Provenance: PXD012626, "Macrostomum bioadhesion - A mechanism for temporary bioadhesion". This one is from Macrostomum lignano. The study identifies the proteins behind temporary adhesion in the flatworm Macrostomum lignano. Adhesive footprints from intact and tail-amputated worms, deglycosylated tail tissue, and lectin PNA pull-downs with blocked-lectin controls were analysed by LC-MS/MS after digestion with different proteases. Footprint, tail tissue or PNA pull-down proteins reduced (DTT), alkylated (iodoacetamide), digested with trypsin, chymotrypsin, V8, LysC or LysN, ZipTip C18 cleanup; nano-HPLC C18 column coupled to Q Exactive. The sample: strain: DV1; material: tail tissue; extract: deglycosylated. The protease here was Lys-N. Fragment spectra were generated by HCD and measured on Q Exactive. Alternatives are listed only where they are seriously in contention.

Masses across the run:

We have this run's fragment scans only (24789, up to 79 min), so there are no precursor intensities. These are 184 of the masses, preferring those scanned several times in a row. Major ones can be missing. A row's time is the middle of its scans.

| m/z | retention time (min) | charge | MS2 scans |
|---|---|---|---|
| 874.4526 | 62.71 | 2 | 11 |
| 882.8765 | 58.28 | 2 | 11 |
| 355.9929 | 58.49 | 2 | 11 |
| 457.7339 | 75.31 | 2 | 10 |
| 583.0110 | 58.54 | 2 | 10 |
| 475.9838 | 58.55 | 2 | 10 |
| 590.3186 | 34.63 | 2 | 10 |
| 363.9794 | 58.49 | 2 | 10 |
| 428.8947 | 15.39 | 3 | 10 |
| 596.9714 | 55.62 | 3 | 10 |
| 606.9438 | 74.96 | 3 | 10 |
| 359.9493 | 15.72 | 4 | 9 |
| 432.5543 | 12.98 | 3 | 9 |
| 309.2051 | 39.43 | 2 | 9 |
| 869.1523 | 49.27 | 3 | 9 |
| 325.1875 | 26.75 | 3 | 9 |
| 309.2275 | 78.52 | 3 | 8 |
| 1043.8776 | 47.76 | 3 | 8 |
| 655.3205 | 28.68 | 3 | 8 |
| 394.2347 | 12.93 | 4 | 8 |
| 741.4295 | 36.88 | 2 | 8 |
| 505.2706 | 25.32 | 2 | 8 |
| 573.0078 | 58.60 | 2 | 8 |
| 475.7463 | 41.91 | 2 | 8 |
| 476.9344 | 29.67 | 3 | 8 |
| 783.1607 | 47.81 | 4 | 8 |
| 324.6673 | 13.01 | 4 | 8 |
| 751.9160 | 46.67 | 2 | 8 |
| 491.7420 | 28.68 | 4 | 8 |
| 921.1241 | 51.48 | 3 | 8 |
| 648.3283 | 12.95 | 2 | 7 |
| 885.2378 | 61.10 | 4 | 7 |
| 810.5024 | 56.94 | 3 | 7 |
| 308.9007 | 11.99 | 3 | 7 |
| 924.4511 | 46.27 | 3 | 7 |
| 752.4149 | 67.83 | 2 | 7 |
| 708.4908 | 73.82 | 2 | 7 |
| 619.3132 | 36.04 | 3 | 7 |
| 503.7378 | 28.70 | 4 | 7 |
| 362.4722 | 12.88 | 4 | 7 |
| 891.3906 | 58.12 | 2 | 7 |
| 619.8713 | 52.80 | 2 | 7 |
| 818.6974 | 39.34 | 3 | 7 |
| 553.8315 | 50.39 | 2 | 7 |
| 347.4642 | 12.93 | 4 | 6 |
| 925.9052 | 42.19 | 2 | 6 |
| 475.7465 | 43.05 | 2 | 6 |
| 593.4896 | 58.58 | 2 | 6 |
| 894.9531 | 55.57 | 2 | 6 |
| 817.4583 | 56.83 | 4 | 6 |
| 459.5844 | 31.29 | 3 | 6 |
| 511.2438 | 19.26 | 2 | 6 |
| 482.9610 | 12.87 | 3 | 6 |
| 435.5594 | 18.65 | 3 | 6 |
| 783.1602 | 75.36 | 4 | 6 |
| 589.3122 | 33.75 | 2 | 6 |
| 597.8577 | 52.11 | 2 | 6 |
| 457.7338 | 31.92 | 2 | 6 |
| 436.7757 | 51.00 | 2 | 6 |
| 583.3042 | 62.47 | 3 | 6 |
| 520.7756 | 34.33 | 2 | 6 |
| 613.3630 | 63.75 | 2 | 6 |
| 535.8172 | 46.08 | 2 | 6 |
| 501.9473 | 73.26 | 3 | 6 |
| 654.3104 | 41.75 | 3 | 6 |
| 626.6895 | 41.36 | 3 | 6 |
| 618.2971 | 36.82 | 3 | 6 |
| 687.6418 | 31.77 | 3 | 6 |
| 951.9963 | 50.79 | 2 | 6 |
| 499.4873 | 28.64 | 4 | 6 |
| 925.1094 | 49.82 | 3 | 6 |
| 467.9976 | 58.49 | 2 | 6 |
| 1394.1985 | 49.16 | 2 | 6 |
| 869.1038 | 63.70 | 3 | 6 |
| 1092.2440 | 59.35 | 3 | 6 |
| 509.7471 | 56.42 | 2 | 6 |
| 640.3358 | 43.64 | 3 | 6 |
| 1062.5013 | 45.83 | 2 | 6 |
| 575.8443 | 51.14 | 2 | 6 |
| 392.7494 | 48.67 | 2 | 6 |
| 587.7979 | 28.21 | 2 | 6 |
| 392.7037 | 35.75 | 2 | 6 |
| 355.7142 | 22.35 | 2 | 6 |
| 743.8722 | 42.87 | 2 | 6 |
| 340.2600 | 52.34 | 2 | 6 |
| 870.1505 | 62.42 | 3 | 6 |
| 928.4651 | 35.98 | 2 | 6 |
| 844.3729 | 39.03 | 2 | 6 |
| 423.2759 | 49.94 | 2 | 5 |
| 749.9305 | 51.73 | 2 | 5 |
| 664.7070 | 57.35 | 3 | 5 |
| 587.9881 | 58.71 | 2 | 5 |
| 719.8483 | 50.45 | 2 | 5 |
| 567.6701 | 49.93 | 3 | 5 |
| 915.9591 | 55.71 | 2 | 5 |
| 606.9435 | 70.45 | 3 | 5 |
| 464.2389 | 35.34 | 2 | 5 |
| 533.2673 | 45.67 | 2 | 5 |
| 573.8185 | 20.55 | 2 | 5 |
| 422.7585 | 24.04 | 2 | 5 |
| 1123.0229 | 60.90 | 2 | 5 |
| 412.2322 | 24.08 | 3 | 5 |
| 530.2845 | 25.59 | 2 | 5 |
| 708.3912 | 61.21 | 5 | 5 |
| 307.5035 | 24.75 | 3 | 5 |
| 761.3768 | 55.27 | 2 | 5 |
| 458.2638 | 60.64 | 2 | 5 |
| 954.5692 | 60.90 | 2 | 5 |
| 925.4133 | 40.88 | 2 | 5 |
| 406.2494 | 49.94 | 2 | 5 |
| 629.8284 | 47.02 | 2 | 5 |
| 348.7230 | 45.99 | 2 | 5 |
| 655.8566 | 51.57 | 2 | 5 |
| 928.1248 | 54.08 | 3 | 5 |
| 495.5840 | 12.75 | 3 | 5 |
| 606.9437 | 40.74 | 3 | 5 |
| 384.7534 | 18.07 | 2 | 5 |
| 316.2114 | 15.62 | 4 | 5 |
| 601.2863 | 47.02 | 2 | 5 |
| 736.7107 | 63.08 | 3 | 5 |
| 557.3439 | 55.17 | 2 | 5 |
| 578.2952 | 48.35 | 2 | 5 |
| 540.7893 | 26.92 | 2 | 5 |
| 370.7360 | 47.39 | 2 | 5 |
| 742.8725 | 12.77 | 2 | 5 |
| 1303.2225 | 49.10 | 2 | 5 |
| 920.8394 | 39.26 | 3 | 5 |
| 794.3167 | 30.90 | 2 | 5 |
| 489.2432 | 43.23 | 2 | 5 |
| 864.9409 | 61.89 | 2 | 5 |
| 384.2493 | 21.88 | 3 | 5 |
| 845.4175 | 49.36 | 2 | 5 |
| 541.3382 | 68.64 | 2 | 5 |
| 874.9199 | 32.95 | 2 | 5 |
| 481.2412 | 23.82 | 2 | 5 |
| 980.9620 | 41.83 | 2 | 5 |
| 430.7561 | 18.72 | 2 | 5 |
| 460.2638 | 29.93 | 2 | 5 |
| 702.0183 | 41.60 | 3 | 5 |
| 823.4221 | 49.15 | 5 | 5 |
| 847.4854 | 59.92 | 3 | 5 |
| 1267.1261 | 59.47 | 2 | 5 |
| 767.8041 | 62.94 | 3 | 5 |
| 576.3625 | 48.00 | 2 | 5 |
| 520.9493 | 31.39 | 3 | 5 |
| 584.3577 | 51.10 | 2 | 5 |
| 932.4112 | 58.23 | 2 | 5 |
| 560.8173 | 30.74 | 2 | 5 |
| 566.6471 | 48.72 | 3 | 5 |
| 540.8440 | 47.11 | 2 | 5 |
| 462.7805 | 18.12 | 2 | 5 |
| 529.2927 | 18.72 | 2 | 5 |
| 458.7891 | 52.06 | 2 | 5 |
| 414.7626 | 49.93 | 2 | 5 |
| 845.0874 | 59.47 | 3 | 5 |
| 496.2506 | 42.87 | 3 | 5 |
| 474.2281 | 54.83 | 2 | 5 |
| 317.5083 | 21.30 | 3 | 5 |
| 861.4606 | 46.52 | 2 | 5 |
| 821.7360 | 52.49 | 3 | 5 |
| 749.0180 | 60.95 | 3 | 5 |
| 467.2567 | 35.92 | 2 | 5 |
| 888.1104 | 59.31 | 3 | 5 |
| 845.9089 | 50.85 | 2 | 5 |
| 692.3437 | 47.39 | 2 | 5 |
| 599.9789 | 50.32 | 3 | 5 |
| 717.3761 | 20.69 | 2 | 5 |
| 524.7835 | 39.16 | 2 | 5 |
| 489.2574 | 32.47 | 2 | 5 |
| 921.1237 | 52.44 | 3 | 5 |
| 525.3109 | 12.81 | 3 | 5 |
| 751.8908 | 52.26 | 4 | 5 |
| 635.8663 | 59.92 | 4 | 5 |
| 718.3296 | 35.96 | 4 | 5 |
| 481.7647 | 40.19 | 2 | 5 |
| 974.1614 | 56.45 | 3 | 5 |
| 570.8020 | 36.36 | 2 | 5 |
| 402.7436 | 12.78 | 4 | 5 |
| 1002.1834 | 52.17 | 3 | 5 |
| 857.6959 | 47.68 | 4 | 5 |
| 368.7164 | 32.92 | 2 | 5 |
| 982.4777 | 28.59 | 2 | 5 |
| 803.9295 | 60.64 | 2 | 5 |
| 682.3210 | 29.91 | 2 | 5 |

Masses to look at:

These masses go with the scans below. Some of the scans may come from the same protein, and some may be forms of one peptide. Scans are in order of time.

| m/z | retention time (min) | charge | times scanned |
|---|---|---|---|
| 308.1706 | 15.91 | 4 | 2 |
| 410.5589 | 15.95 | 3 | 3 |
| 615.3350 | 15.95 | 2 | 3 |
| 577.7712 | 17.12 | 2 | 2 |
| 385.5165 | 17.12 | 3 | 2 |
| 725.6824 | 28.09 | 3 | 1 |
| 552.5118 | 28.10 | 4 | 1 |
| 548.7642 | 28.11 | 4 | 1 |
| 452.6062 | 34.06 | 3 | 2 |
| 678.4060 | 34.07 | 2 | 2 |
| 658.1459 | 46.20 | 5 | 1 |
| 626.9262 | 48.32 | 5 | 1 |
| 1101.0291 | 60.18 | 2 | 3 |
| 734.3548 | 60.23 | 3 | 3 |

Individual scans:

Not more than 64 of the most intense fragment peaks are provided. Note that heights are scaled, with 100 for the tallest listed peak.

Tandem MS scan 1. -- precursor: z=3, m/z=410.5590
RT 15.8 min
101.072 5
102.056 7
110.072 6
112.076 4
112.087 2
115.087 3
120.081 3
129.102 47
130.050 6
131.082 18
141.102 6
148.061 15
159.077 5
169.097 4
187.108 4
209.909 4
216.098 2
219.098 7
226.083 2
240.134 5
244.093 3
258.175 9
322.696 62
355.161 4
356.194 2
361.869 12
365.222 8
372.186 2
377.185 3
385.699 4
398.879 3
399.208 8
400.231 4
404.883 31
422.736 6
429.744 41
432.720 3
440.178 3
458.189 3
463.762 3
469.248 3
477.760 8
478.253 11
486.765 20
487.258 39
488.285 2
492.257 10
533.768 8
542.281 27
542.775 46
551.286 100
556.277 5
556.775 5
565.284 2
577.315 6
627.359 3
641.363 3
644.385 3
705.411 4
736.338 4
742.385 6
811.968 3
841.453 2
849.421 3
Putative peptide: KQDVDRRLAE
Match probability: 99%
Other candidates: nothing close
Source protein: Paramyosin (A0A1I8JI03)
Fragment matches: 101.072 immonium Q, 102.056 immonium E, 112.087 immonium R-NH3, 120.081 b2-H2O(2+), 130.050 y1-H2O, 148.061 y1, 216.098 internal QD-CO, 219.098 y2, 240.134 b2-NH3, 244.093 internal QD, 322.696 y5(2+), 355.161 b3-NH3, 372.186 b3, 404.883 parent-NH3(3+), 429.744 y7(2+), 458.189 internal QDVD, 478.253 y8-H2O(2+), 487.258 y8(2+), 488.285 y4, 542.281 y9-H2O(2+), 542.775 y9-NH3(2+), 551.286 y9(2+), 627.359 y5-NH3, 644.385 y5, 742.385 b6, 841.453 y7-NH3

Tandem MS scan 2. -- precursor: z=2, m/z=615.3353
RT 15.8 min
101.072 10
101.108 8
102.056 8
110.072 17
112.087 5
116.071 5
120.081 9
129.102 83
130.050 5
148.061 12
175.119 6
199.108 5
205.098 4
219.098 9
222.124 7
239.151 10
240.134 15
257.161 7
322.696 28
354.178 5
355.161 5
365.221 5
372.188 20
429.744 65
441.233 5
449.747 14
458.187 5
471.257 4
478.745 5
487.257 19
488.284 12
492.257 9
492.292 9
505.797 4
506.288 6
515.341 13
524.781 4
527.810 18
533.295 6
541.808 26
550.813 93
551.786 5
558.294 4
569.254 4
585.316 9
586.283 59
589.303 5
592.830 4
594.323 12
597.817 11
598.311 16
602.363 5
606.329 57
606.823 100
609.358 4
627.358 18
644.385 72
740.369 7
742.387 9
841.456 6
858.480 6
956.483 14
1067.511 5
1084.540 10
The same neutral mass as scan 1, in a different charge state and at about the same time. Recurring here: scan 1's b6, y1, y2, y4, y5, y5(2+), y7(2+) and y8(2+).
Putative peptide: KQDVDRRLAE
Match probability: 99%
Other candidates: nothing close
Source protein: Paramyosin (A0A1I8JI03)
Fragment matches: 101.072 immonium Q, 101.108 a1, 102.056 immonium E, 112.087 immonium R-NH3, 130.050 y1-H2O, 148.061 y1, 219.098 y2, 239.151 b2-H2O, 240.134 b2-NH3, 257.161 b2, 322.696 y5(2+), 354.178 b3-H2O, 355.161 b3-NH3, 372.188 b3, 429.744 y7(2+), 441.233 b7-NH3(2+), 449.747 b7(2+), 458.187 internal QDVD, 471.257 b4, 478.745 y8-NH3(2+), 487.257 y8(2+), 488.284 y4, 506.288 b8(2+), 533.295 b9-NH3(2+), 541.808 b9(2+), 569.254 b5-NH3, 586.283 b5, 606.329 parent-H2O(2+), 606.823 parent-NH3(2+), 627.358 y5-NH3, 644.385 y5, 742.387 b6, 841.456 y7-NH3, 858.480 y7, 956.483 y8-NH3, 1084.540 y9-NH3

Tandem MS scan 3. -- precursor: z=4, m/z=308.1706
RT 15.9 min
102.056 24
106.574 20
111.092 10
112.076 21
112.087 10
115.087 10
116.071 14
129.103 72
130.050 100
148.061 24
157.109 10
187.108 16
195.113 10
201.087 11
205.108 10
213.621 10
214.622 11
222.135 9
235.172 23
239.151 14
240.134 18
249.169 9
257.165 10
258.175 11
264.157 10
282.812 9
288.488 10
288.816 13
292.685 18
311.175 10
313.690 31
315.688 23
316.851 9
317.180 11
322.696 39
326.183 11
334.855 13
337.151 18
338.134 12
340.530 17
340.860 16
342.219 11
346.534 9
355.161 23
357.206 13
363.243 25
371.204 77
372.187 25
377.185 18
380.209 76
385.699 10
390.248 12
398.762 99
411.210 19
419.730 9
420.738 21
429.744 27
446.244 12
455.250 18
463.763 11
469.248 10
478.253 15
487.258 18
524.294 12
The same neutral mass as scan 1, in a different charge state and at about the same time. Recurring here: that scan's b3, y1, y5(2+), y7(2+) and y8(2+).
Putative peptide: KQDVDRRLAE
Match probability: 99%
Other candidates: nothing close
Source protein: Paramyosin (A0A1I8JI03)
Fragment matches: 102.056 immonium E, 112.087 immonium R-NH3, 130.050 y1-H2O, 148.061 y1, 201.087 y2-H2O, 239.151 b2-H2O, 240.134 b2-NH3, 313.690 y5-H2O(2+), 322.696 y5(2+), 355.161 b3-NH3, 371.204 y6-H2O(2+), 372.187 b3, 380.209 y6(2+), 420.738 y7-H2O(2+), 429.744 y7(2+), 478.253 y8-H2O(2+), 487.258 y8(2+)

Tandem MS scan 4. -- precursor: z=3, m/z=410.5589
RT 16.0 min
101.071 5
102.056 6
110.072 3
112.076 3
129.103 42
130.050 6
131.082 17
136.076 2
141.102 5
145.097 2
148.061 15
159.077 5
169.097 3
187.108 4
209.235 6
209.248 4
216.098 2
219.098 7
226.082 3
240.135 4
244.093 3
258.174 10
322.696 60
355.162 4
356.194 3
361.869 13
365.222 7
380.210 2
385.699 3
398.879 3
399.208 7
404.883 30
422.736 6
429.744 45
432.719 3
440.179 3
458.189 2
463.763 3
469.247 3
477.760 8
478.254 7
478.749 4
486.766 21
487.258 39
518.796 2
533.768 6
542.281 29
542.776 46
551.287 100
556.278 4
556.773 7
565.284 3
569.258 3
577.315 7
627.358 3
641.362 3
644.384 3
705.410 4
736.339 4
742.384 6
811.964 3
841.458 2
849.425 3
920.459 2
The same precursor as scan 1 and at about the same time. Shared peaks include scan 1's b6, y1, y2, y5, y5(2+), y7(2+), y8(2+) and y9(2+).
Putative peptide: KQDVDRRLAE
Match probability: 99%
Other candidates: nothing close
Source protein: Paramyosin (A0A1I8JI03)
Fragment matches: 101.071 immonium Q, 102.056 immonium E, 130.050 y1-H2O, 148.061 y1, 216.098 internal QD-CO, 219.098 y2, 240.135 b2-NH3, 244.093 internal QD, 322.696 y5(2+), 355.162 b3-NH3, 380.210 y6(2+), 404.883 parent-NH3(3+), 429.744 y7(2+), 458.189 internal QDVD, 478.254 y8-H2O(2+), 478.749 y8-NH3(2+), 487.258 y8(2+), 542.281 y9-H2O(2+), 542.776 y9-NH3(2+), 551.287 y9(2+), 569.258 b5-NH3, 627.358 y5-NH3, 644.384 y5, 742.384 b6, 841.458 y7-NH3

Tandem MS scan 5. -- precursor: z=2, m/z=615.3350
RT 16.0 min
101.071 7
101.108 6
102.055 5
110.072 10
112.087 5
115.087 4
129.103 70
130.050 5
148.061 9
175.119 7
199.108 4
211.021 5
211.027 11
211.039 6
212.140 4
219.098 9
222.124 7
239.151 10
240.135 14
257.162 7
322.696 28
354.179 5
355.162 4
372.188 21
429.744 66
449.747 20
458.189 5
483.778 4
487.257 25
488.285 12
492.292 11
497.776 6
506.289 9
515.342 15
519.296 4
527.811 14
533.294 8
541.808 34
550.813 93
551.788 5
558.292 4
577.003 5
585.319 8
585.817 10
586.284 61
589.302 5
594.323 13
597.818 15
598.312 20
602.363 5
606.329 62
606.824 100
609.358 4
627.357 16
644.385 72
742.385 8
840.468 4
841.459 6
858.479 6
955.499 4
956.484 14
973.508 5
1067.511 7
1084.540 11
Same neutral mass as scan 1, in a different charge state and at about the same time. Shared peaks include that scan's b6, y1, y2, y4, y5, y5(2+), y7(2+) and y8(2+).
Putative peptide: KQDVDRRLAE
Match probability: 99%
Other candidates: nothing close
Source protein: Paramyosin (A0A1I8JI03)
Fragment matches: 101.071 immonium Q, 101.108 a1, 102.055 immonium E, 112.087 immonium R-NH3, 130.050 y1-H2O, 148.061 y1, 219.098 y2, 239.151 b2-H2O, 240.135 b2-NH3, 257.162 b2, 322.696 y5(2+), 354.179 b3-H2O, 355.162 b3-NH3, 372.188 b3, 429.744 y7(2+), 449.747 b7(2+), 458.189 internal QDVD, 487.257 y8(2+), 488.285 y4, 497.776 b8-NH3(2+), 506.289 b8(2+), 533.294 b9-NH3(2+), 541.808 b9(2+), 558.292 a5, 586.284 b5, 606.329 parent-H2O(2+), 606.824 parent-NH3(2+), 627.357 y5-NH3, 644.385 y5, 742.385 b6, 840.468 y7-H2O, 841.459 y7-NH3, 858.479 y7, 955.499 y8-H2O, 956.484 y8-NH3, 973.508 y8, 1084.540 y9-NH3

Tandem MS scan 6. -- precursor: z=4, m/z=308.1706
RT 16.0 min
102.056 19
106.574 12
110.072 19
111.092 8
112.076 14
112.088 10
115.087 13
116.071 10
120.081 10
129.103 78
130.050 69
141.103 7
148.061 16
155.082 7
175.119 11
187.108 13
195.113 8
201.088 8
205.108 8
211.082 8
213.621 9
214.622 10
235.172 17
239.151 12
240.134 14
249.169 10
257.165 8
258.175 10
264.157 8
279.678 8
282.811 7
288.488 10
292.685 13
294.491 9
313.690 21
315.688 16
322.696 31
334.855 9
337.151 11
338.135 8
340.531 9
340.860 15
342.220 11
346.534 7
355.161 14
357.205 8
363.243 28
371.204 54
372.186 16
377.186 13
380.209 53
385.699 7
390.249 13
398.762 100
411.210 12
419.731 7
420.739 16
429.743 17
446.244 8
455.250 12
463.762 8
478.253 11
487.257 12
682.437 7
Same precursor as scan 3 and at about the same time. The peaks in common include scan 3's b3, y1, y5(2+), y6(2+), y7(2+) and y8(2+).
Putative peptide: KQDVDRRLAE
Match probability: 99%
Other candidates: nothing close
Source protein: Paramyosin (A0A1I8JI03)
Fragment matches: 102.056 immonium E, 112.088 immonium R-NH3, 120.081 b2-H2O(2+), 130.050 y1-H2O, 148.061 y1, 201.088 y2-H2O, 239.151 b2-H2O, 240.134 b2-NH3, 313.690 y5-H2O(2+), 322.696 y5(2+), 355.161 b3-NH3, 371.204 y6-H2O(2+), 372.186 b3, 380.209 y6(2+), 420.739 y7-H2O(2+), 429.743 y7(2+), 478.253 y8-H2O(2+), 487.257 y8(2+)

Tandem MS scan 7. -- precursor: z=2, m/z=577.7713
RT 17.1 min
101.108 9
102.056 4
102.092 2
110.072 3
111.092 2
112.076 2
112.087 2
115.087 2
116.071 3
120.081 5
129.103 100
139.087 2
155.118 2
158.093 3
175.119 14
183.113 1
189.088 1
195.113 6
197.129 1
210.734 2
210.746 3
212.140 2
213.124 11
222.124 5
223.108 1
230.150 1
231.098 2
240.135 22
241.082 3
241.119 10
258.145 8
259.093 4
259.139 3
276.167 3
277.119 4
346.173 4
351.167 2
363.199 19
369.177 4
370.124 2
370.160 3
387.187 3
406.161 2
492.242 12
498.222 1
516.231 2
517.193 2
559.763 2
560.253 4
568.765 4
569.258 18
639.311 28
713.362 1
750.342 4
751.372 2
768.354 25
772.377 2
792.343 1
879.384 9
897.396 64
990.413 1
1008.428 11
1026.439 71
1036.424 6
Putative peptide: KEEEFESTR
Match probability: 99%
Other candidates: nothing close
Source protein: Paramyosin (A0A1I8JI03)
Fragment matches: 101.108 a1, 102.056 immonium E, 112.087 immonium R-NH3, 120.081 immonium F, 158.093 y1-NH3, 175.119 y1, 189.088 internal ST, 230.150 a2, 231.098 internal EE-CO, 240.135 b2-H2O, 241.082 internal EE-H2O, 241.119 b2-NH3, 258.145 b2, 259.093 internal EE, 259.139 y2-NH3, 276.167 y2, 277.119 internal EF, 346.173 y3-NH3, 363.199 y3, 369.177 b3-H2O, 370.160 b3-NH3, 387.187 b3, 406.161 internal EEF, 492.242 y4, 498.222 b4-H2O, 516.231 b4, 568.765 parent-H2O(2+), 569.258 parent-NH3(2+), 639.311 y5, 750.342 y6-H2O, 768.354 y6, 792.343 b6, 897.396 y7, 1008.428 y8-H2O, 1026.439 y8

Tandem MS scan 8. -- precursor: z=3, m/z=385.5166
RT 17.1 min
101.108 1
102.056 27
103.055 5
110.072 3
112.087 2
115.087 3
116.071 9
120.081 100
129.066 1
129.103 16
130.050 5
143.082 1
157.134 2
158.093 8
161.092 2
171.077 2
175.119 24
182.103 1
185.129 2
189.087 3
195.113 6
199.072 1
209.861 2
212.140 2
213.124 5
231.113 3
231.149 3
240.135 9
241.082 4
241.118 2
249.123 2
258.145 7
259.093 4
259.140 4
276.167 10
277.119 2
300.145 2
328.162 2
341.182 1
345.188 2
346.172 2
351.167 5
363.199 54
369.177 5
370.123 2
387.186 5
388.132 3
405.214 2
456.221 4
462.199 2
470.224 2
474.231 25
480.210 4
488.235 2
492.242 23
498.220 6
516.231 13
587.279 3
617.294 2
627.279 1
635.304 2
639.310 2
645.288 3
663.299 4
Same neutral mass as scan 7, in a different charge state and at about the same time. The peaks in common include that scan's b2, b3, b4, y1, y2, y3, y4 and y5.
Putative peptide: KEEEFESTR
Match probability: 99%
Other candidates: nothing close
Source protein: Paramyosin (A0A1I8JI03)
Fragment matches: 101.108 a1, 102.056 immonium E, 112.087 immonium R-NH3, 120.081 immonium F, 158.093 y1-NH3, 161.092 internal ST-CO, 171.077 internal ST-H2O, 175.119 y1, 182.103 y3(2+), 189.087 internal ST, 240.135 b2-H2O, 241.082 internal EE-H2O, 241.118 b2-NH3, 249.123 internal EF-CO, 258.145 b2, 259.093 internal EE, 259.140 y2-NH3, 276.167 y2, 277.119 internal EF, 345.188 y3-H2O, 346.172 y3-NH3, 363.199 y3, 369.177 b3-H2O, 370.123 internal EEE-H2O, 387.186 b3, 388.132 internal EEE, 474.231 y4-H2O, 488.235 a4, 492.242 y4, 498.220 b4-H2O, 516.231 b4, 635.304 a5, 639.310 y5, 645.288 b5-H2O, 663.299 b5

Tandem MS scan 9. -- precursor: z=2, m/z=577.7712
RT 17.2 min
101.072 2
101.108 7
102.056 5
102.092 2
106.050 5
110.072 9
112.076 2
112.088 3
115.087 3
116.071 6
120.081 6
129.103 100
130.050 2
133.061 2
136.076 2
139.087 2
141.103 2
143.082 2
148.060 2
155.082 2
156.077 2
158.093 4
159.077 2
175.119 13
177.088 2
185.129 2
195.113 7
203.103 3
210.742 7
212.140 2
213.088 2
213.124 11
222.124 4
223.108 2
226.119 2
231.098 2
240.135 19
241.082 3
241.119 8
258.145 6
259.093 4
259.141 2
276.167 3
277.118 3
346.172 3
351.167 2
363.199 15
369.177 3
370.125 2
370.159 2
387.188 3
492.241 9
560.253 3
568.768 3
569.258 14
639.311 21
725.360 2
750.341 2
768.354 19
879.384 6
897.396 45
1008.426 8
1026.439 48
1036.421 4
Same neutral mass as scan 8, at another charge and at about the same time. Shared peaks include scan 8's b2, b3, y1, y2, y3, y4 and y5.
Putative peptide: KEEEFESTR
Match probability: 99%
Other candidates: nothing close
Source protein: Paramyosin (A0A1I8JI03)
Fragment matches: 101.108 a1, 102.056 immonium E, 112.088 immonium R-NH3, 120.081 immonium F, 158.093 y1-NH3, 175.119 y1, 231.098 internal EE-CO, 240.135 b2-H2O, 241.082 internal EE-H2O, 241.119 b2-NH3, 258.145 b2, 259.093 internal EE, 259.141 y2-NH3, 276.167 y2, 277.118 internal EF, 346.172 y3-NH3, 363.199 y3, 369.177 b3-H2O, 370.159 b3-NH3, 387.188 b3, 492.241 y4, 568.768 parent-H2O(2+), 569.258 parent-NH3(2+), 639.311 y5, 750.341 y6-H2O, 768.354 y6, 897.396 y7, 1008.426 y8-H2O, 1026.439 y8

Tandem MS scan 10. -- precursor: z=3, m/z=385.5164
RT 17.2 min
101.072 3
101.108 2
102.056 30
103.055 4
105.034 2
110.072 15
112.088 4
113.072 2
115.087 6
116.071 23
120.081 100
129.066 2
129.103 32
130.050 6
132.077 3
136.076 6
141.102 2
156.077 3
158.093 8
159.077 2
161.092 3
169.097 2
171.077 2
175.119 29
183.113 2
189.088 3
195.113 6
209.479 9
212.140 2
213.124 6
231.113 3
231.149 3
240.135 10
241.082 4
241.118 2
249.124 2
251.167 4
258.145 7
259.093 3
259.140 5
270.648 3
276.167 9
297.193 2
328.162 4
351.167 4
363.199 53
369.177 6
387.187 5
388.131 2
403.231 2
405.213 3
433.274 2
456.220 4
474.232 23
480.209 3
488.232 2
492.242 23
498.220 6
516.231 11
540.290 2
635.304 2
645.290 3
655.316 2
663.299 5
The same neutral mass as scan 9, in a different charge state and at about the same time. Shared peaks include that scan's b2, b3, y1, y2, y3 and y4.
Putative peptide: KEEEFESTR
Match probability: 99%
Other candidates: nothing close
Source protein: Paramyosin (A0A1I8JI03)
Fragment matches: 101.108 a1, 102.056 immonium E, 112.088 immonium R-NH3, 120.081 immonium F, 158.093 y1-NH3, 161.092 internal ST-CO, 171.077 internal ST-H2O, 175.119 y1, 189.088 internal ST, 240.135 b2-H2O, 241.082 internal EE-H2O, 241.118 b2-NH3, 258.145 b2, 259.093 internal EE, 259.140 y2-NH3, 276.167 y2, 363.199 y3, 369.177 b3-H2O, 387.187 b3, 474.232 y4-H2O, 488.232 a4, 492.242 y4, 498.220 b4-H2O, 516.231 b4, 635.304 a5, 645.290 b5-H2O, 663.299 b5

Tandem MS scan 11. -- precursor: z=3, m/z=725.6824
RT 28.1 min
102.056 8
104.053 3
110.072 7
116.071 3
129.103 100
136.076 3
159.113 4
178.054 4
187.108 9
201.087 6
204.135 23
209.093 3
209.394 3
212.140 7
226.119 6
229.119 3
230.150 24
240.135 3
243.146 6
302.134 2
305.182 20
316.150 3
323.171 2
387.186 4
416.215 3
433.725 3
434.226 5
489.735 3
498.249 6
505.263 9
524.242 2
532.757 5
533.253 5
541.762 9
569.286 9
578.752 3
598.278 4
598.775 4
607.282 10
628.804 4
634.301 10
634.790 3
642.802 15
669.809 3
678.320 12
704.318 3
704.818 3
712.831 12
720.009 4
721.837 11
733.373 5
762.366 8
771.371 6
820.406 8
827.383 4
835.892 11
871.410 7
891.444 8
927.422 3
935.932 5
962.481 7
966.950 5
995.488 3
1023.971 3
Putative peptide: KNHQRAMESMAASVEAETKG
Match probability: 99%
Other candidates: nothing close
Source protein: Paramyosin (A0A1I8JI03)
Fragment matches: 102.056 immonium E, 104.053 immonium M, 110.072 immonium H, 187.108 y2-NH3, 201.087 internal EA, 204.135 y2, 212.140 internal TK-H2O, 226.119 b2-NH3, 229.119 internal VE, 230.150 internal TK, 243.146 b2, 302.134 internal AET, 305.182 y3, 316.150 internal SVE, 387.186 internal ASVE, 416.215 y4-H2O, 433.725 b7(2+), 434.226 y4, 489.735 b8-NH3(2+), 498.249 b8(2+), 505.263 y5, 532.757 b9-H2O(2+), 533.253 b9-NH3(2+), 541.762 b9(2+), 598.278 b10-H2O(2+), 598.775 b10-NH3(2+), 607.282 b10(2+), 634.301 y6, 642.802 b11(2+), 669.809 b12-NH3(2+), 678.320 b12(2+), 712.831 b13-H2O(2+), 720.009 parent-NH3(3+), 721.837 b13(2+), 733.373 y7, 762.366 b14-H2O(2+), 771.371 b14(2+), 820.406 y8, 827.383 b15-NH3(2+), 835.892 b15(2+), 871.410 b16(2+), 891.444 y9, 927.422 b17-NH3(2+), 935.932 b17(2+), 962.481 y10, 966.950 y18(2+), 995.488 b8, 1023.971 y19(2+)

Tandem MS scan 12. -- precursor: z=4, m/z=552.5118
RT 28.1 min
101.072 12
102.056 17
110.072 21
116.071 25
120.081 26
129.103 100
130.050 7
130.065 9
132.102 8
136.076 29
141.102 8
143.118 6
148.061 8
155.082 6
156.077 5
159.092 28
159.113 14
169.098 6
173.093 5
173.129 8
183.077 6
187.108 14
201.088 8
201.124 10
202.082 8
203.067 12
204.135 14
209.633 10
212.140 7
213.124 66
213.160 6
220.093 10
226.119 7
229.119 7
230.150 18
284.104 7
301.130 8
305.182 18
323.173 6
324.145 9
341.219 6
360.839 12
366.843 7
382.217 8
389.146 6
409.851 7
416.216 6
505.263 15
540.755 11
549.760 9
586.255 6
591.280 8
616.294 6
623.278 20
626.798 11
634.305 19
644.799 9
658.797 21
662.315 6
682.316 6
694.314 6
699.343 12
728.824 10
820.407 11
Against scan 11, this peptide measures about 31.99 Da heavier. The peaks in common include that scan's y2, y3, y5, y6 and y8. Moved by the same mass, divided by the ion's charge: scan 11's b10(2+) to 623.278, b11(2+) to 658.797, b12(2+) to 694.314.
Putative peptide: KNHQRAM[Oxidation]ESM[Oxidation]AASVEAETKG
Match probability: 90%
Other candidates: nothing close
Source protein: Paramyosin (A0A1I8JI03)
Fragment matches: 101.072 immonium Q, 102.056 immonium E, 110.072 immonium H, 187.108 y2-NH3, 204.135 y2, 226.119 b2-NH3, 305.182 y3, 366.843 b9(3+), 416.216 y4-H2O, 505.263 y5, 540.755 b9-H2O(2+), 549.760 b9(2+), 616.294 y6-H2O, 623.278 b10(2+), 634.305 y6, 658.797 b11(2+), 694.314 b12(2+), 728.824 b13-H2O(2+), 820.407 y8

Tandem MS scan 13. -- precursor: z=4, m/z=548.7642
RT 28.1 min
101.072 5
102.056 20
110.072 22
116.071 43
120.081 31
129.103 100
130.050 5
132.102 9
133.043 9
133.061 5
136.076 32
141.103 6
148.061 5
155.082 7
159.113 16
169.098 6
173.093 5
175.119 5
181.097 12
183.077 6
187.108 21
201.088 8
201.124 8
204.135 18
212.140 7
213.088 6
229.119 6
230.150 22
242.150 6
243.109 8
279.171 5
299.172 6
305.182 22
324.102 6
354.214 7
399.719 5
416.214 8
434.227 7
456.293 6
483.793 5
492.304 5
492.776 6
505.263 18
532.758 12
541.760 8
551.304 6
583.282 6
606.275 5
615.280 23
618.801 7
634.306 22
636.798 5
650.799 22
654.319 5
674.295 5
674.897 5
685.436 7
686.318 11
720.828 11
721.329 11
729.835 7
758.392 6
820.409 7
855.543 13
Putative peptide: KNHQRAMESM[Oxidation]AASVEAETKG selected as M+1
Match probability: 80%
Other candidates: KNHQRAM[Oxidation]ESMAASVEAETKG selected as M+1 [20%]
Source protein: Paramyosin (A0A1I8JI03)
Fragment matches for the leading candidate: 101.072 immonium Q, 102.056 immonium E, 110.072 immonium H, 187.108 y2-NH3, 204.135 y2, 305.182 y3, 416.214 y4-H2O, 434.227 y4, 505.263 y5, 532.758 b9-H2O(2+), 541.760 b9(2+), 606.275 b10-H2O(2+), 615.280 b10(2+), 634.306 y6, 650.799 b11(2+), 686.318 b12(2+), 720.828 b13-H2O(2+), 721.329 b13-H2O(2+)+i, 729.835 b13(2+), 820.409 y8

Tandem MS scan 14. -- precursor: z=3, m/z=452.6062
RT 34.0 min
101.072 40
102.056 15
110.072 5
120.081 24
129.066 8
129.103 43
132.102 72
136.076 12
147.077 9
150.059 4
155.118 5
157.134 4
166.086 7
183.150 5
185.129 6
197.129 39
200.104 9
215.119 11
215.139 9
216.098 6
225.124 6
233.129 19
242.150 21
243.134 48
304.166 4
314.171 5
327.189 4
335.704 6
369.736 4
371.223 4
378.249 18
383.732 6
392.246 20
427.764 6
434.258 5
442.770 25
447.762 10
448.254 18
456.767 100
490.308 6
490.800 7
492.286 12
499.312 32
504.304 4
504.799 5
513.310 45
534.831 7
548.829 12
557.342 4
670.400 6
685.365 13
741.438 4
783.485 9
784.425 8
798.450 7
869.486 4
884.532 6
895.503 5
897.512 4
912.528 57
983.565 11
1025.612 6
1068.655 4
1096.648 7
Putative peptide: KVARSQLEIAQL
Match probability: 99%
Other candidates: nothing close
Source protein: Paramyosin (A0A1I8JI03)
Fragment matches: 101.072 immonium Q, 102.056 immonium E, 132.102 y1, 157.134 internal IA-CO, 185.129 internal IA, 200.104 internal AQ, 216.098 internal SQ, 242.150 y2-H2O, 243.134 y2-NH3, 314.171 y3-NH3, 327.189 b6-NH3(2+), 335.704 b6(2+), 383.732 b7-NH3(2+), 392.246 b7(2+), 447.762 b8-H2O(2+), 448.254 b8-NH3(2+), 456.767 b8(2+), 504.304 b9-H2O(2+), 504.799 b9-NH3(2+), 513.310 b9(2+), 548.829 b10(2+), 670.400 b6, 783.485 b7, 884.532 a8, 895.503 b8-NH3, 912.528 b8, 1025.612 b9, 1068.655 a10, 1096.648 b10

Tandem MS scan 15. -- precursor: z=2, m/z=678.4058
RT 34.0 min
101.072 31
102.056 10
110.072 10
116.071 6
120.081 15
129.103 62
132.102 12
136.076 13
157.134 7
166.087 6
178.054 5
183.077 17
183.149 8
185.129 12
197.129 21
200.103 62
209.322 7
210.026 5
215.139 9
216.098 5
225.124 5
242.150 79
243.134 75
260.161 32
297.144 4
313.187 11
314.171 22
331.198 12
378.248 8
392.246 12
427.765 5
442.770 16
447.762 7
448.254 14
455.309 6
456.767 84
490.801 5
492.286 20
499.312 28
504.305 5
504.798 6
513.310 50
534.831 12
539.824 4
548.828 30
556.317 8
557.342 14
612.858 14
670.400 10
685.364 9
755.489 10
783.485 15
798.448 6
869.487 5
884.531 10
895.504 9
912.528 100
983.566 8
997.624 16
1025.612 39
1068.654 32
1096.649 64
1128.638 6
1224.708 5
Same neutral mass as scan 14, in a different charge state and at about the same time. Shared peaks include that scan's b7(2+), b8, b8(2+), b9, b9(2+), b10, b10(2+) and y1.
Putative peptide: KVARSQLEIAQL
Match probability: 99%
Other candidates: nothing close
Source protein: Paramyosin (A0A1I8JI03)
Fragment matches: 101.072 immonium Q, 102.056 immonium E, 132.102 y1, 157.134 internal IA-CO, 185.129 internal IA, 200.103 internal AQ, 216.098 internal SQ, 242.150 y2-H2O, 243.134 y2-NH3, 260.161 y2, 313.187 y3-H2O, 314.171 y3-NH3, 331.198 y3, 392.246 b7(2+), 447.762 b8-H2O(2+), 448.254 b8-NH3(2+), 455.309 b4, 456.767 b8(2+), 504.305 b9-H2O(2+), 504.798 b9-NH3(2+), 513.310 b9(2+), 539.824 b10-H2O(2+), 548.828 b10(2+), 612.858 b11(2+), 670.400 b6, 755.489 a7, 783.485 b7, 884.531 a8, 895.504 b8-NH3, 912.528 b8, 1025.612 b9, 1068.654 a10, 1096.649 b10, 1128.638 y10, 1224.708 b11

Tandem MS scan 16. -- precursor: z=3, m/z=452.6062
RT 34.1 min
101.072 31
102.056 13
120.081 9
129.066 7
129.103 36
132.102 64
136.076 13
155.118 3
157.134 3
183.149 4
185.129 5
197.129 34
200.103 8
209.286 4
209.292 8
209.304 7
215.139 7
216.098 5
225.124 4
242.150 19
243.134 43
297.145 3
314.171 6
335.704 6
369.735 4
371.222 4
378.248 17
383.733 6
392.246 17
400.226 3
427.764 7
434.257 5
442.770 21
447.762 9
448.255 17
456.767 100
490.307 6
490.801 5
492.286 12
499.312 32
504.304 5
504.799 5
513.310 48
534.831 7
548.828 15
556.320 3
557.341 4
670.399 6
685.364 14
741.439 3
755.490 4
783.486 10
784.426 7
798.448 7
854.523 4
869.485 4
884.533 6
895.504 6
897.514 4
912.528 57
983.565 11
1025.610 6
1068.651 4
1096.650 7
Same precursor as scan 14 and at about the same time. Shared peaks include that scan's b7(2+), b8, b8(2+), b9, b9(2+), b10, b10(2+) and y1.
Putative peptide: KVARSQLEIAQL
Match probability: 99%
Other candidates: nothing close
Source protein: Paramyosin (A0A1I8JI03)
Fragment matches: 101.072 immonium Q, 102.056 immonium E, 132.102 y1, 157.134 internal IA-CO, 185.129 internal IA, 200.103 internal AQ, 216.098 internal SQ, 242.150 y2-H2O, 243.134 y2-NH3, 314.171 y3-NH3, 335.704 b6(2+), 383.733 b7-NH3(2+), 392.246 b7(2+), 447.762 b8-H2O(2+), 448.255 b8-NH3(2+), 456.767 b8(2+), 504.304 b9-H2O(2+), 504.799 b9-NH3(2+), 513.310 b9(2+), 548.828 b10(2+), 670.399 b6, 755.490 a7, 783.486 b7, 884.533 a8, 895.504 b8-NH3, 912.528 b8, 1025.610 b9, 1068.651 a10, 1096.650 b10

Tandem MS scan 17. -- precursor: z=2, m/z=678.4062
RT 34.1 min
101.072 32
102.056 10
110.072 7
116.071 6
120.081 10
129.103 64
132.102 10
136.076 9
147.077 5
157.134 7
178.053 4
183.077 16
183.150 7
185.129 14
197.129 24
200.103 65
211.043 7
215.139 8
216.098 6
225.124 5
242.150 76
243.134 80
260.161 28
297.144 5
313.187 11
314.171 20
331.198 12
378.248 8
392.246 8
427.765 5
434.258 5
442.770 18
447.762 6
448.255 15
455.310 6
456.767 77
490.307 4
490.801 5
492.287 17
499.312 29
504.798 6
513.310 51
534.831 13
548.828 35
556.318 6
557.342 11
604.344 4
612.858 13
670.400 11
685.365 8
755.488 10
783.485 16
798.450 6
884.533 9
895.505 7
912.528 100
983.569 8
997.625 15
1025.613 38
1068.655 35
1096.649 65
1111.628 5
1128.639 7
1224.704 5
Same precursor as scan 15 and at about the same time. Recurring here: scan 15's b10, b10(2+), b11, b11(2+), y1, y2, y3 and y10.
Putative peptide: KVARSQLEIAQL
Match probability: 99%
Other candidates: nothing close
Source protein: Paramyosin (A0A1I8JI03)
Fragment matches: 101.072 immonium Q, 102.056 immonium E, 132.102 y1, 157.134 internal IA-CO, 185.129 internal IA, 200.103 internal AQ, 216.098 internal SQ, 242.150 y2-H2O, 243.134 y2-NH3, 260.161 y2, 313.187 y3-H2O, 314.171 y3-NH3, 331.198 y3, 392.246 b7(2+), 447.762 b8-H2O(2+), 448.255 b8-NH3(2+), 455.310 b4, 456.767 b8(2+), 504.798 b9-NH3(2+), 513.310 b9(2+), 548.828 b10(2+), 604.344 b11-NH3(2+), 612.858 b11(2+), 670.400 b6, 755.488 a7, 783.485 b7, 884.533 a8, 895.505 b8-NH3, 912.528 b8, 1025.613 b9, 1068.655 a10, 1096.649 b10, 1128.639 y10, 1224.704 b11

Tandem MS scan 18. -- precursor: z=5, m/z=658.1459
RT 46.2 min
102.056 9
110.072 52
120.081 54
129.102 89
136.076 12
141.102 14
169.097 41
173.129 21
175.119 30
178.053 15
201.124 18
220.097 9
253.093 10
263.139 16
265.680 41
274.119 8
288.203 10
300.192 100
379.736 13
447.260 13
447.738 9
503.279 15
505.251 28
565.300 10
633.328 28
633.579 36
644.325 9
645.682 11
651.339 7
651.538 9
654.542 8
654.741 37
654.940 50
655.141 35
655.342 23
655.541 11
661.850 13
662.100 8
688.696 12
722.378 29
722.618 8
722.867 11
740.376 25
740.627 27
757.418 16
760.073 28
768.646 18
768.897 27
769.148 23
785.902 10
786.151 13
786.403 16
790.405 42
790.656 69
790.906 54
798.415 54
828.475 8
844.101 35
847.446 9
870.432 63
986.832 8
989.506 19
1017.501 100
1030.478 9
Putative peptide: KSLADEIHDLTEQLGEGGRNVHEIDKARR
Match probability: 90%
Other candidates: nothing close
Source protein: Paramyosin (A0A1I8JI03)
Fragment matches: 102.056 immonium E, 110.072 immonium H, 175.119 y1, 265.680 y4(2+), 379.736 y6(2+), 447.738 b8(2+), 503.279 y13(3+), 505.251 b9(2+), 565.300 y15(3+), 644.325 b6, 645.682 y17(3+), 654.542 parent-H2O(5+), 654.741 parent-NH3(5+), 654.940 parent-NH3(5+)+i, 655.141 parent-NH3(5+)+2i, 655.342 parent-NH3(5+)+3i, 688.696 y18(3+), 722.378 y19(3+), 760.073 y20(3+), 798.415 y21(3+), 844.101 y22(3+), 847.446 y15(2+), 986.832 y26(3+)

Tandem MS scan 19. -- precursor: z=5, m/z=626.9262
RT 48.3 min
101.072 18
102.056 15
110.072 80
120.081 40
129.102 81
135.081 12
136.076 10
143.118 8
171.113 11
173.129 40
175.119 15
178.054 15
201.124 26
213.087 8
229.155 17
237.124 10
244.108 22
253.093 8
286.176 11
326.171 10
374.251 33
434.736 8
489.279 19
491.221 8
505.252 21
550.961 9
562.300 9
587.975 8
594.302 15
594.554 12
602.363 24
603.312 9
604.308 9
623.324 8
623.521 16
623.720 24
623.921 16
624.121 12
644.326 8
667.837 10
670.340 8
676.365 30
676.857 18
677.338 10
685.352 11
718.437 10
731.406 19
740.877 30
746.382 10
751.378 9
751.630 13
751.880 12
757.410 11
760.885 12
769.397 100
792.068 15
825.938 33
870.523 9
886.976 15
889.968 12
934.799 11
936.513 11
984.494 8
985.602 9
Against scan 18, the neutral mass is about 156.10 Da lighter. Shared peaks include scan 18's b6, b9(2+) and y1. Shifted by that mass, divided by the ion's charge: scan 18's y15(2+) to 769.397 (y14(2+) here), y19(3+) to 670.340 (y18(3+) here), y21(3+) to 746.382 (y20(3+) here), y22(3+) to 792.068 (y21(3+) here), y26(3+) to 934.799 (y25(3+) here).
Putative peptide: KSLADEIHDLTEQLGEGGRNVHEIDKAR
Match probability: 99%
Other candidates: nothing close
Source protein: Paramyosin (A0A1I8JI03)
Fragment matches: 101.072 immonium Q, 102.056 immonium E, 110.072 immonium H, 143.118 internal LG-CO, 171.113 internal LG, 173.129 internal SL-CO, 175.119 y1, 201.124 internal SL, 253.093 internal HD, 374.251 y3, 434.736 y7(2+), 489.279 y4, 505.252 b9(2+), 550.961 y15(3+), 602.363 y5, 603.312 b11-H2O(2+), 623.324 parent-H2O(5+), 623.521 parent-NH3(5+), 623.720 parent-NH3(5+)+i, 623.921 parent-NH3(5+)+2i, 624.121 parent-NH3(5+)+3i, 644.326 b6, 667.837 b12-H2O(2+), 670.340 y18(3+), 676.365 y12(2+), 731.406 y6, 746.382 y20(3+), 757.410 b7, 760.885 y14-NH3(2+), 769.397 y14(2+), 792.068 y21(3+), 825.938 y15(2+), 889.968 y16(2+), 934.799 y25(3+)

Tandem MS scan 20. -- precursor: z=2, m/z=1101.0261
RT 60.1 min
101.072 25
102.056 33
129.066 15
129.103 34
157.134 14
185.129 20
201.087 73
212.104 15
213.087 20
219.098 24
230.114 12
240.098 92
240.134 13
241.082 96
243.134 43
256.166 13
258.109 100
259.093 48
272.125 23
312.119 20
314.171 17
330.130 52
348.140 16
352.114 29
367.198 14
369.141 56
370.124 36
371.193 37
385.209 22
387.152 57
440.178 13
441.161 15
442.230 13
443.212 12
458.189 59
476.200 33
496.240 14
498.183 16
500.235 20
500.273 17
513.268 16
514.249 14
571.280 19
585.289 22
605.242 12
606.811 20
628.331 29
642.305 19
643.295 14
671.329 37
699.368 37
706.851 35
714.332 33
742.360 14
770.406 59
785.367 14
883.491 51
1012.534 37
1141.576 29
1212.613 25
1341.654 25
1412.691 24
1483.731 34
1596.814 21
Putative peptide: KEELQAALEEAEAALEQEEA
Match probability: 99%
Other candidates: nothing close
Source protein: Paramyosin (A0A1I8JI03)
Fragment matches: 101.072 immonium Q, 102.056 immonium E, 157.134 internal AL-CO, 185.129 internal AL, 201.087 y2-H2O, 219.098 y2, 230.114 internal EQ-CO, 240.098 internal EQ-H2O, 240.134 b2-H2O, 241.082 internal EE-H2O, 243.134 internal EL, 256.166 internal AAL, 258.109 internal EQ, 259.093 internal EE, 272.125 internal AEA, 314.171 internal ALE, 330.130 y3-H2O, 348.140 y3, 369.141 internal EQE-H2O, 371.193 internal ELQ, 385.209 internal AALE, 387.152 internal EQE, 442.230 internal ELQA, 443.212 internal ALEE, 458.189 y4-H2O, 476.200 y4, 500.235 internal EELQ, 500.273 b4, 605.242 y5, 606.811 b11(2+), 628.331 b5, 671.329 b12(2+), 699.368 b6, 706.851 b13(2+), 770.406 b7, 883.491 b8, 1012.534 b9, 1141.576 b10, 1212.613 b11, 1341.654 b12, 1412.691 b13, 1483.731 b14, 1596.814 b15

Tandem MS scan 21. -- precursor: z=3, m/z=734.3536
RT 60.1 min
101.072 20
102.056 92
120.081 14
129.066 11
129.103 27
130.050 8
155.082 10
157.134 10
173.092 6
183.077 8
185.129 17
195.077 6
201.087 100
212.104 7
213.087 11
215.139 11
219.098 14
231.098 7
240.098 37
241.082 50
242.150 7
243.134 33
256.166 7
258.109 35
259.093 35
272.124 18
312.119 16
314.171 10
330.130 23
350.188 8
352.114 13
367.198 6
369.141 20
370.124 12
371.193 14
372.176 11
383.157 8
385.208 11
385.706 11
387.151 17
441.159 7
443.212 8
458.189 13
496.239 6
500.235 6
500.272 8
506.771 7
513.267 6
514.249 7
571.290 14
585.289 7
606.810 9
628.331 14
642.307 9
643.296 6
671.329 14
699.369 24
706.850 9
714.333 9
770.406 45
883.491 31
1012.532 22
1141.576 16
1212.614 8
Same neutral mass as scan 20, at another charge and at about the same time. Shared peaks include scan 20's b8, b9, b10, b11, b11(2+), b12(2+), b13(2+) and y2.
Putative peptide: KEELQAALEEAEAALEQEEA
Match probability: 99%
Other candidates: nothing close
Source protein: Paramyosin (A0A1I8JI03)
Fragment matches: 101.072 immonium Q, 102.056 immonium E, 201.087 y2-H2O, 219.098 y2, 256.166 internal AAL, 272.124 internal AEA, 314.171 internal ALE, 330.130 y3-H2O, 350.188 b6(2+), 369.141 internal EQE-H2O, 371.193 internal ELQ, 372.176 internal EEL, 385.208 internal AALE, 385.706 b7(2+), 387.151 internal EQE, 443.212 internal ALEE, 458.189 y4-H2O, 500.235 internal EELQ, 500.272 b4, 506.771 b9(2+), 571.290 b10(2+), 606.810 b11(2+), 628.331 b5, 671.329 b12(2+), 699.369 b6, 706.850 b13(2+), 770.406 b7, 883.491 b8, 1012.532 b9, 1141.576 b10, 1212.614 b11

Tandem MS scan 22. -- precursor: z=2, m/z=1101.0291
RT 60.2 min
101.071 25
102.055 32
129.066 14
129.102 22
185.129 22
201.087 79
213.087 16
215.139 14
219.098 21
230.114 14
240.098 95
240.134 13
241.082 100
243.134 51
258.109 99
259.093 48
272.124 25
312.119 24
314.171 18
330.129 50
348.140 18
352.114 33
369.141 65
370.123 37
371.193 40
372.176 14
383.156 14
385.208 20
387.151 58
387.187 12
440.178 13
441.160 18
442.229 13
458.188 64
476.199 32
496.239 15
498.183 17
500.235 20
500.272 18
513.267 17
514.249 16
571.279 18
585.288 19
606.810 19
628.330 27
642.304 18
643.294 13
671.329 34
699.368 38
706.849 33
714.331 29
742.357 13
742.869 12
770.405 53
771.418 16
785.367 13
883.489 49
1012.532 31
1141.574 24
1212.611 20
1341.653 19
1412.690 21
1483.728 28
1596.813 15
Same neutral mass as scan 21, at another charge and at about the same time. Recurring here: that scan's b8, b9, b10, b11, b11(2+), b12(2+), b13(2+) and y2.
Putative peptide: KEELQAALEEAEAALEQEEA
Match probability: 99%
Other candidates: nothing close
Source protein: Paramyosin (A0A1I8JI03)
Fragment matches: 101.071 immonium Q, 102.055 immonium E, 201.087 y2-H2O, 219.098 y2, 240.134 b2-H2O, 272.124 internal AEA, 314.171 internal ALE, 330.129 y3-H2O, 348.140 y3, 369.141 internal EQE-H2O, 371.193 internal ELQ, 372.176 internal EEL, 385.208 internal AALE, 387.151 internal EQE, 387.187 b3, 442.229 internal ELQA, 458.188 y4-H2O, 476.199 y4, 500.235 internal EELQ, 500.272 b4, 606.810 b11(2+), 628.330 b5, 671.329 b12(2+), 699.368 b6, 706.849 b13(2+), 770.405 b7, 883.489 b8, 1012.532 b9, 1141.574 b10, 1212.611 b11, 1341.653 b12, 1412.690 b13, 1483.728 b14, 1596.813 b15

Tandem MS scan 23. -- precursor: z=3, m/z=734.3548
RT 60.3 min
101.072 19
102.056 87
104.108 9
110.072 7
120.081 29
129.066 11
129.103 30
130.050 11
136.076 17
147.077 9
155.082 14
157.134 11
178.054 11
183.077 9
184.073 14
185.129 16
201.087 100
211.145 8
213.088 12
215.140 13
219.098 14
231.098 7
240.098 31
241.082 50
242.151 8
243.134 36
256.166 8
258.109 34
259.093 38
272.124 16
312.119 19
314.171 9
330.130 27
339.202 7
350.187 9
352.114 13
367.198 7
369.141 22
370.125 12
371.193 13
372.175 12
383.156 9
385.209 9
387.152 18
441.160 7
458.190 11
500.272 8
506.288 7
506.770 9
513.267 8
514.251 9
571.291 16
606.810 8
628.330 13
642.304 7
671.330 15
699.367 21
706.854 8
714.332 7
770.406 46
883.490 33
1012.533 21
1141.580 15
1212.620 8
Same neutral mass as scan 22, at another charge and at about the same time. Recurring here: that scan's b8, b9, b10, b11, b11(2+), b12(2+), b13(2+) and y2.
Putative peptide: KEELQAALEEAEAALEQEEA
Match probability: 99%
Other candidates: nothing close
Source protein: Paramyosin (A0A1I8JI03)
Fragment matches: 101.072 immonium Q, 102.056 immonium E, 201.087 y2-H2O, 219.098 y2, 256.166 internal AAL, 272.124 internal AEA, 314.171 internal ALE, 330.130 y3-H2O, 350.187 b6(2+), 369.141 internal EQE-H2O, 371.193 internal ELQ, 372.175 internal EEL, 385.209 internal AALE, 387.152 internal EQE, 458.190 y4-H2O, 500.272 b4, 506.770 b9(2+), 571.291 b10(2+), 606.810 b11(2+), 628.330 b5, 671.330 b12(2+), 699.367 b6, 706.854 b13(2+), 770.406 b7, 883.490 b8, 1012.533 b9, 1141.580 b10, 1212.620 b11

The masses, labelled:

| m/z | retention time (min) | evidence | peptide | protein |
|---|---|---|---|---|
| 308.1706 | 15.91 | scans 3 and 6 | KQDVDRRLAE | Paramyosin (A0A1I8JI03) |
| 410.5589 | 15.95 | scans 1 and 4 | KQDVDRRLAE | Paramyosin (A0A1I8JI03) |
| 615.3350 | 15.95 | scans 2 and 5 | KQDVDRRLAE | Paramyosin (A0A1I8JI03) |
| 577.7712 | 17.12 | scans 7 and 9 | KEEEFESTR | Paramyosin (A0A1I8JI03) |
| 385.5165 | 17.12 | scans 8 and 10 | KEEEFESTR | Paramyosin (A0A1I8JI03) |
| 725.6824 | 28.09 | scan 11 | KNHQRAMESMAASVEAETKG | Paramyosin (A0A1I8JI03) |
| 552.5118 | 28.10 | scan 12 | KNHQRAM[Oxidation]ESM[Oxidation]AASVEAETKG | Paramyosin (A0A1I8JI03) |
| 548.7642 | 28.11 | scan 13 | KNHQRAMESM[Oxidation]AASVEAETKG selected as M+1 (site uncertain) | Paramyosin (A0A1I8JI03) |
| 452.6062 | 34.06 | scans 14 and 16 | KVARSQLEIAQL | Paramyosin (A0A1I8JI03) |
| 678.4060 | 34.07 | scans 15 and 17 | KVARSQLEIAQL | Paramyosin (A0A1I8JI03) |
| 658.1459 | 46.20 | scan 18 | KSLADEIHDLTEQLGEGGRNVHEIDKARR | Paramyosin (A0A1I8JI03) |
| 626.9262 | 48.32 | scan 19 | KSLADEIHDLTEQLGEGGRNVHEIDKAR | Paramyosin (A0A1I8JI03) |
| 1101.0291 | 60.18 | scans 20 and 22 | KEELQAALEEAEAALEQEEA | Paramyosin (A0A1I8JI03) |
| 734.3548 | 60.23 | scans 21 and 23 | KEELQAALEEAEAALEQEEA | Paramyosin (A0A1I8JI03) |

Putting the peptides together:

- Scans 1, 2, 3, 4, 5, 6, 7, 8, 9, 10, 11, 12, 13, 14, 15, 16, 17, 18, 19, 20, 21, 22 and 23: 7 peptides of Paramyosin (A0A1I8JI03). These scans cover residues 1529-1557 and 1563-1633 of its 1988 residues.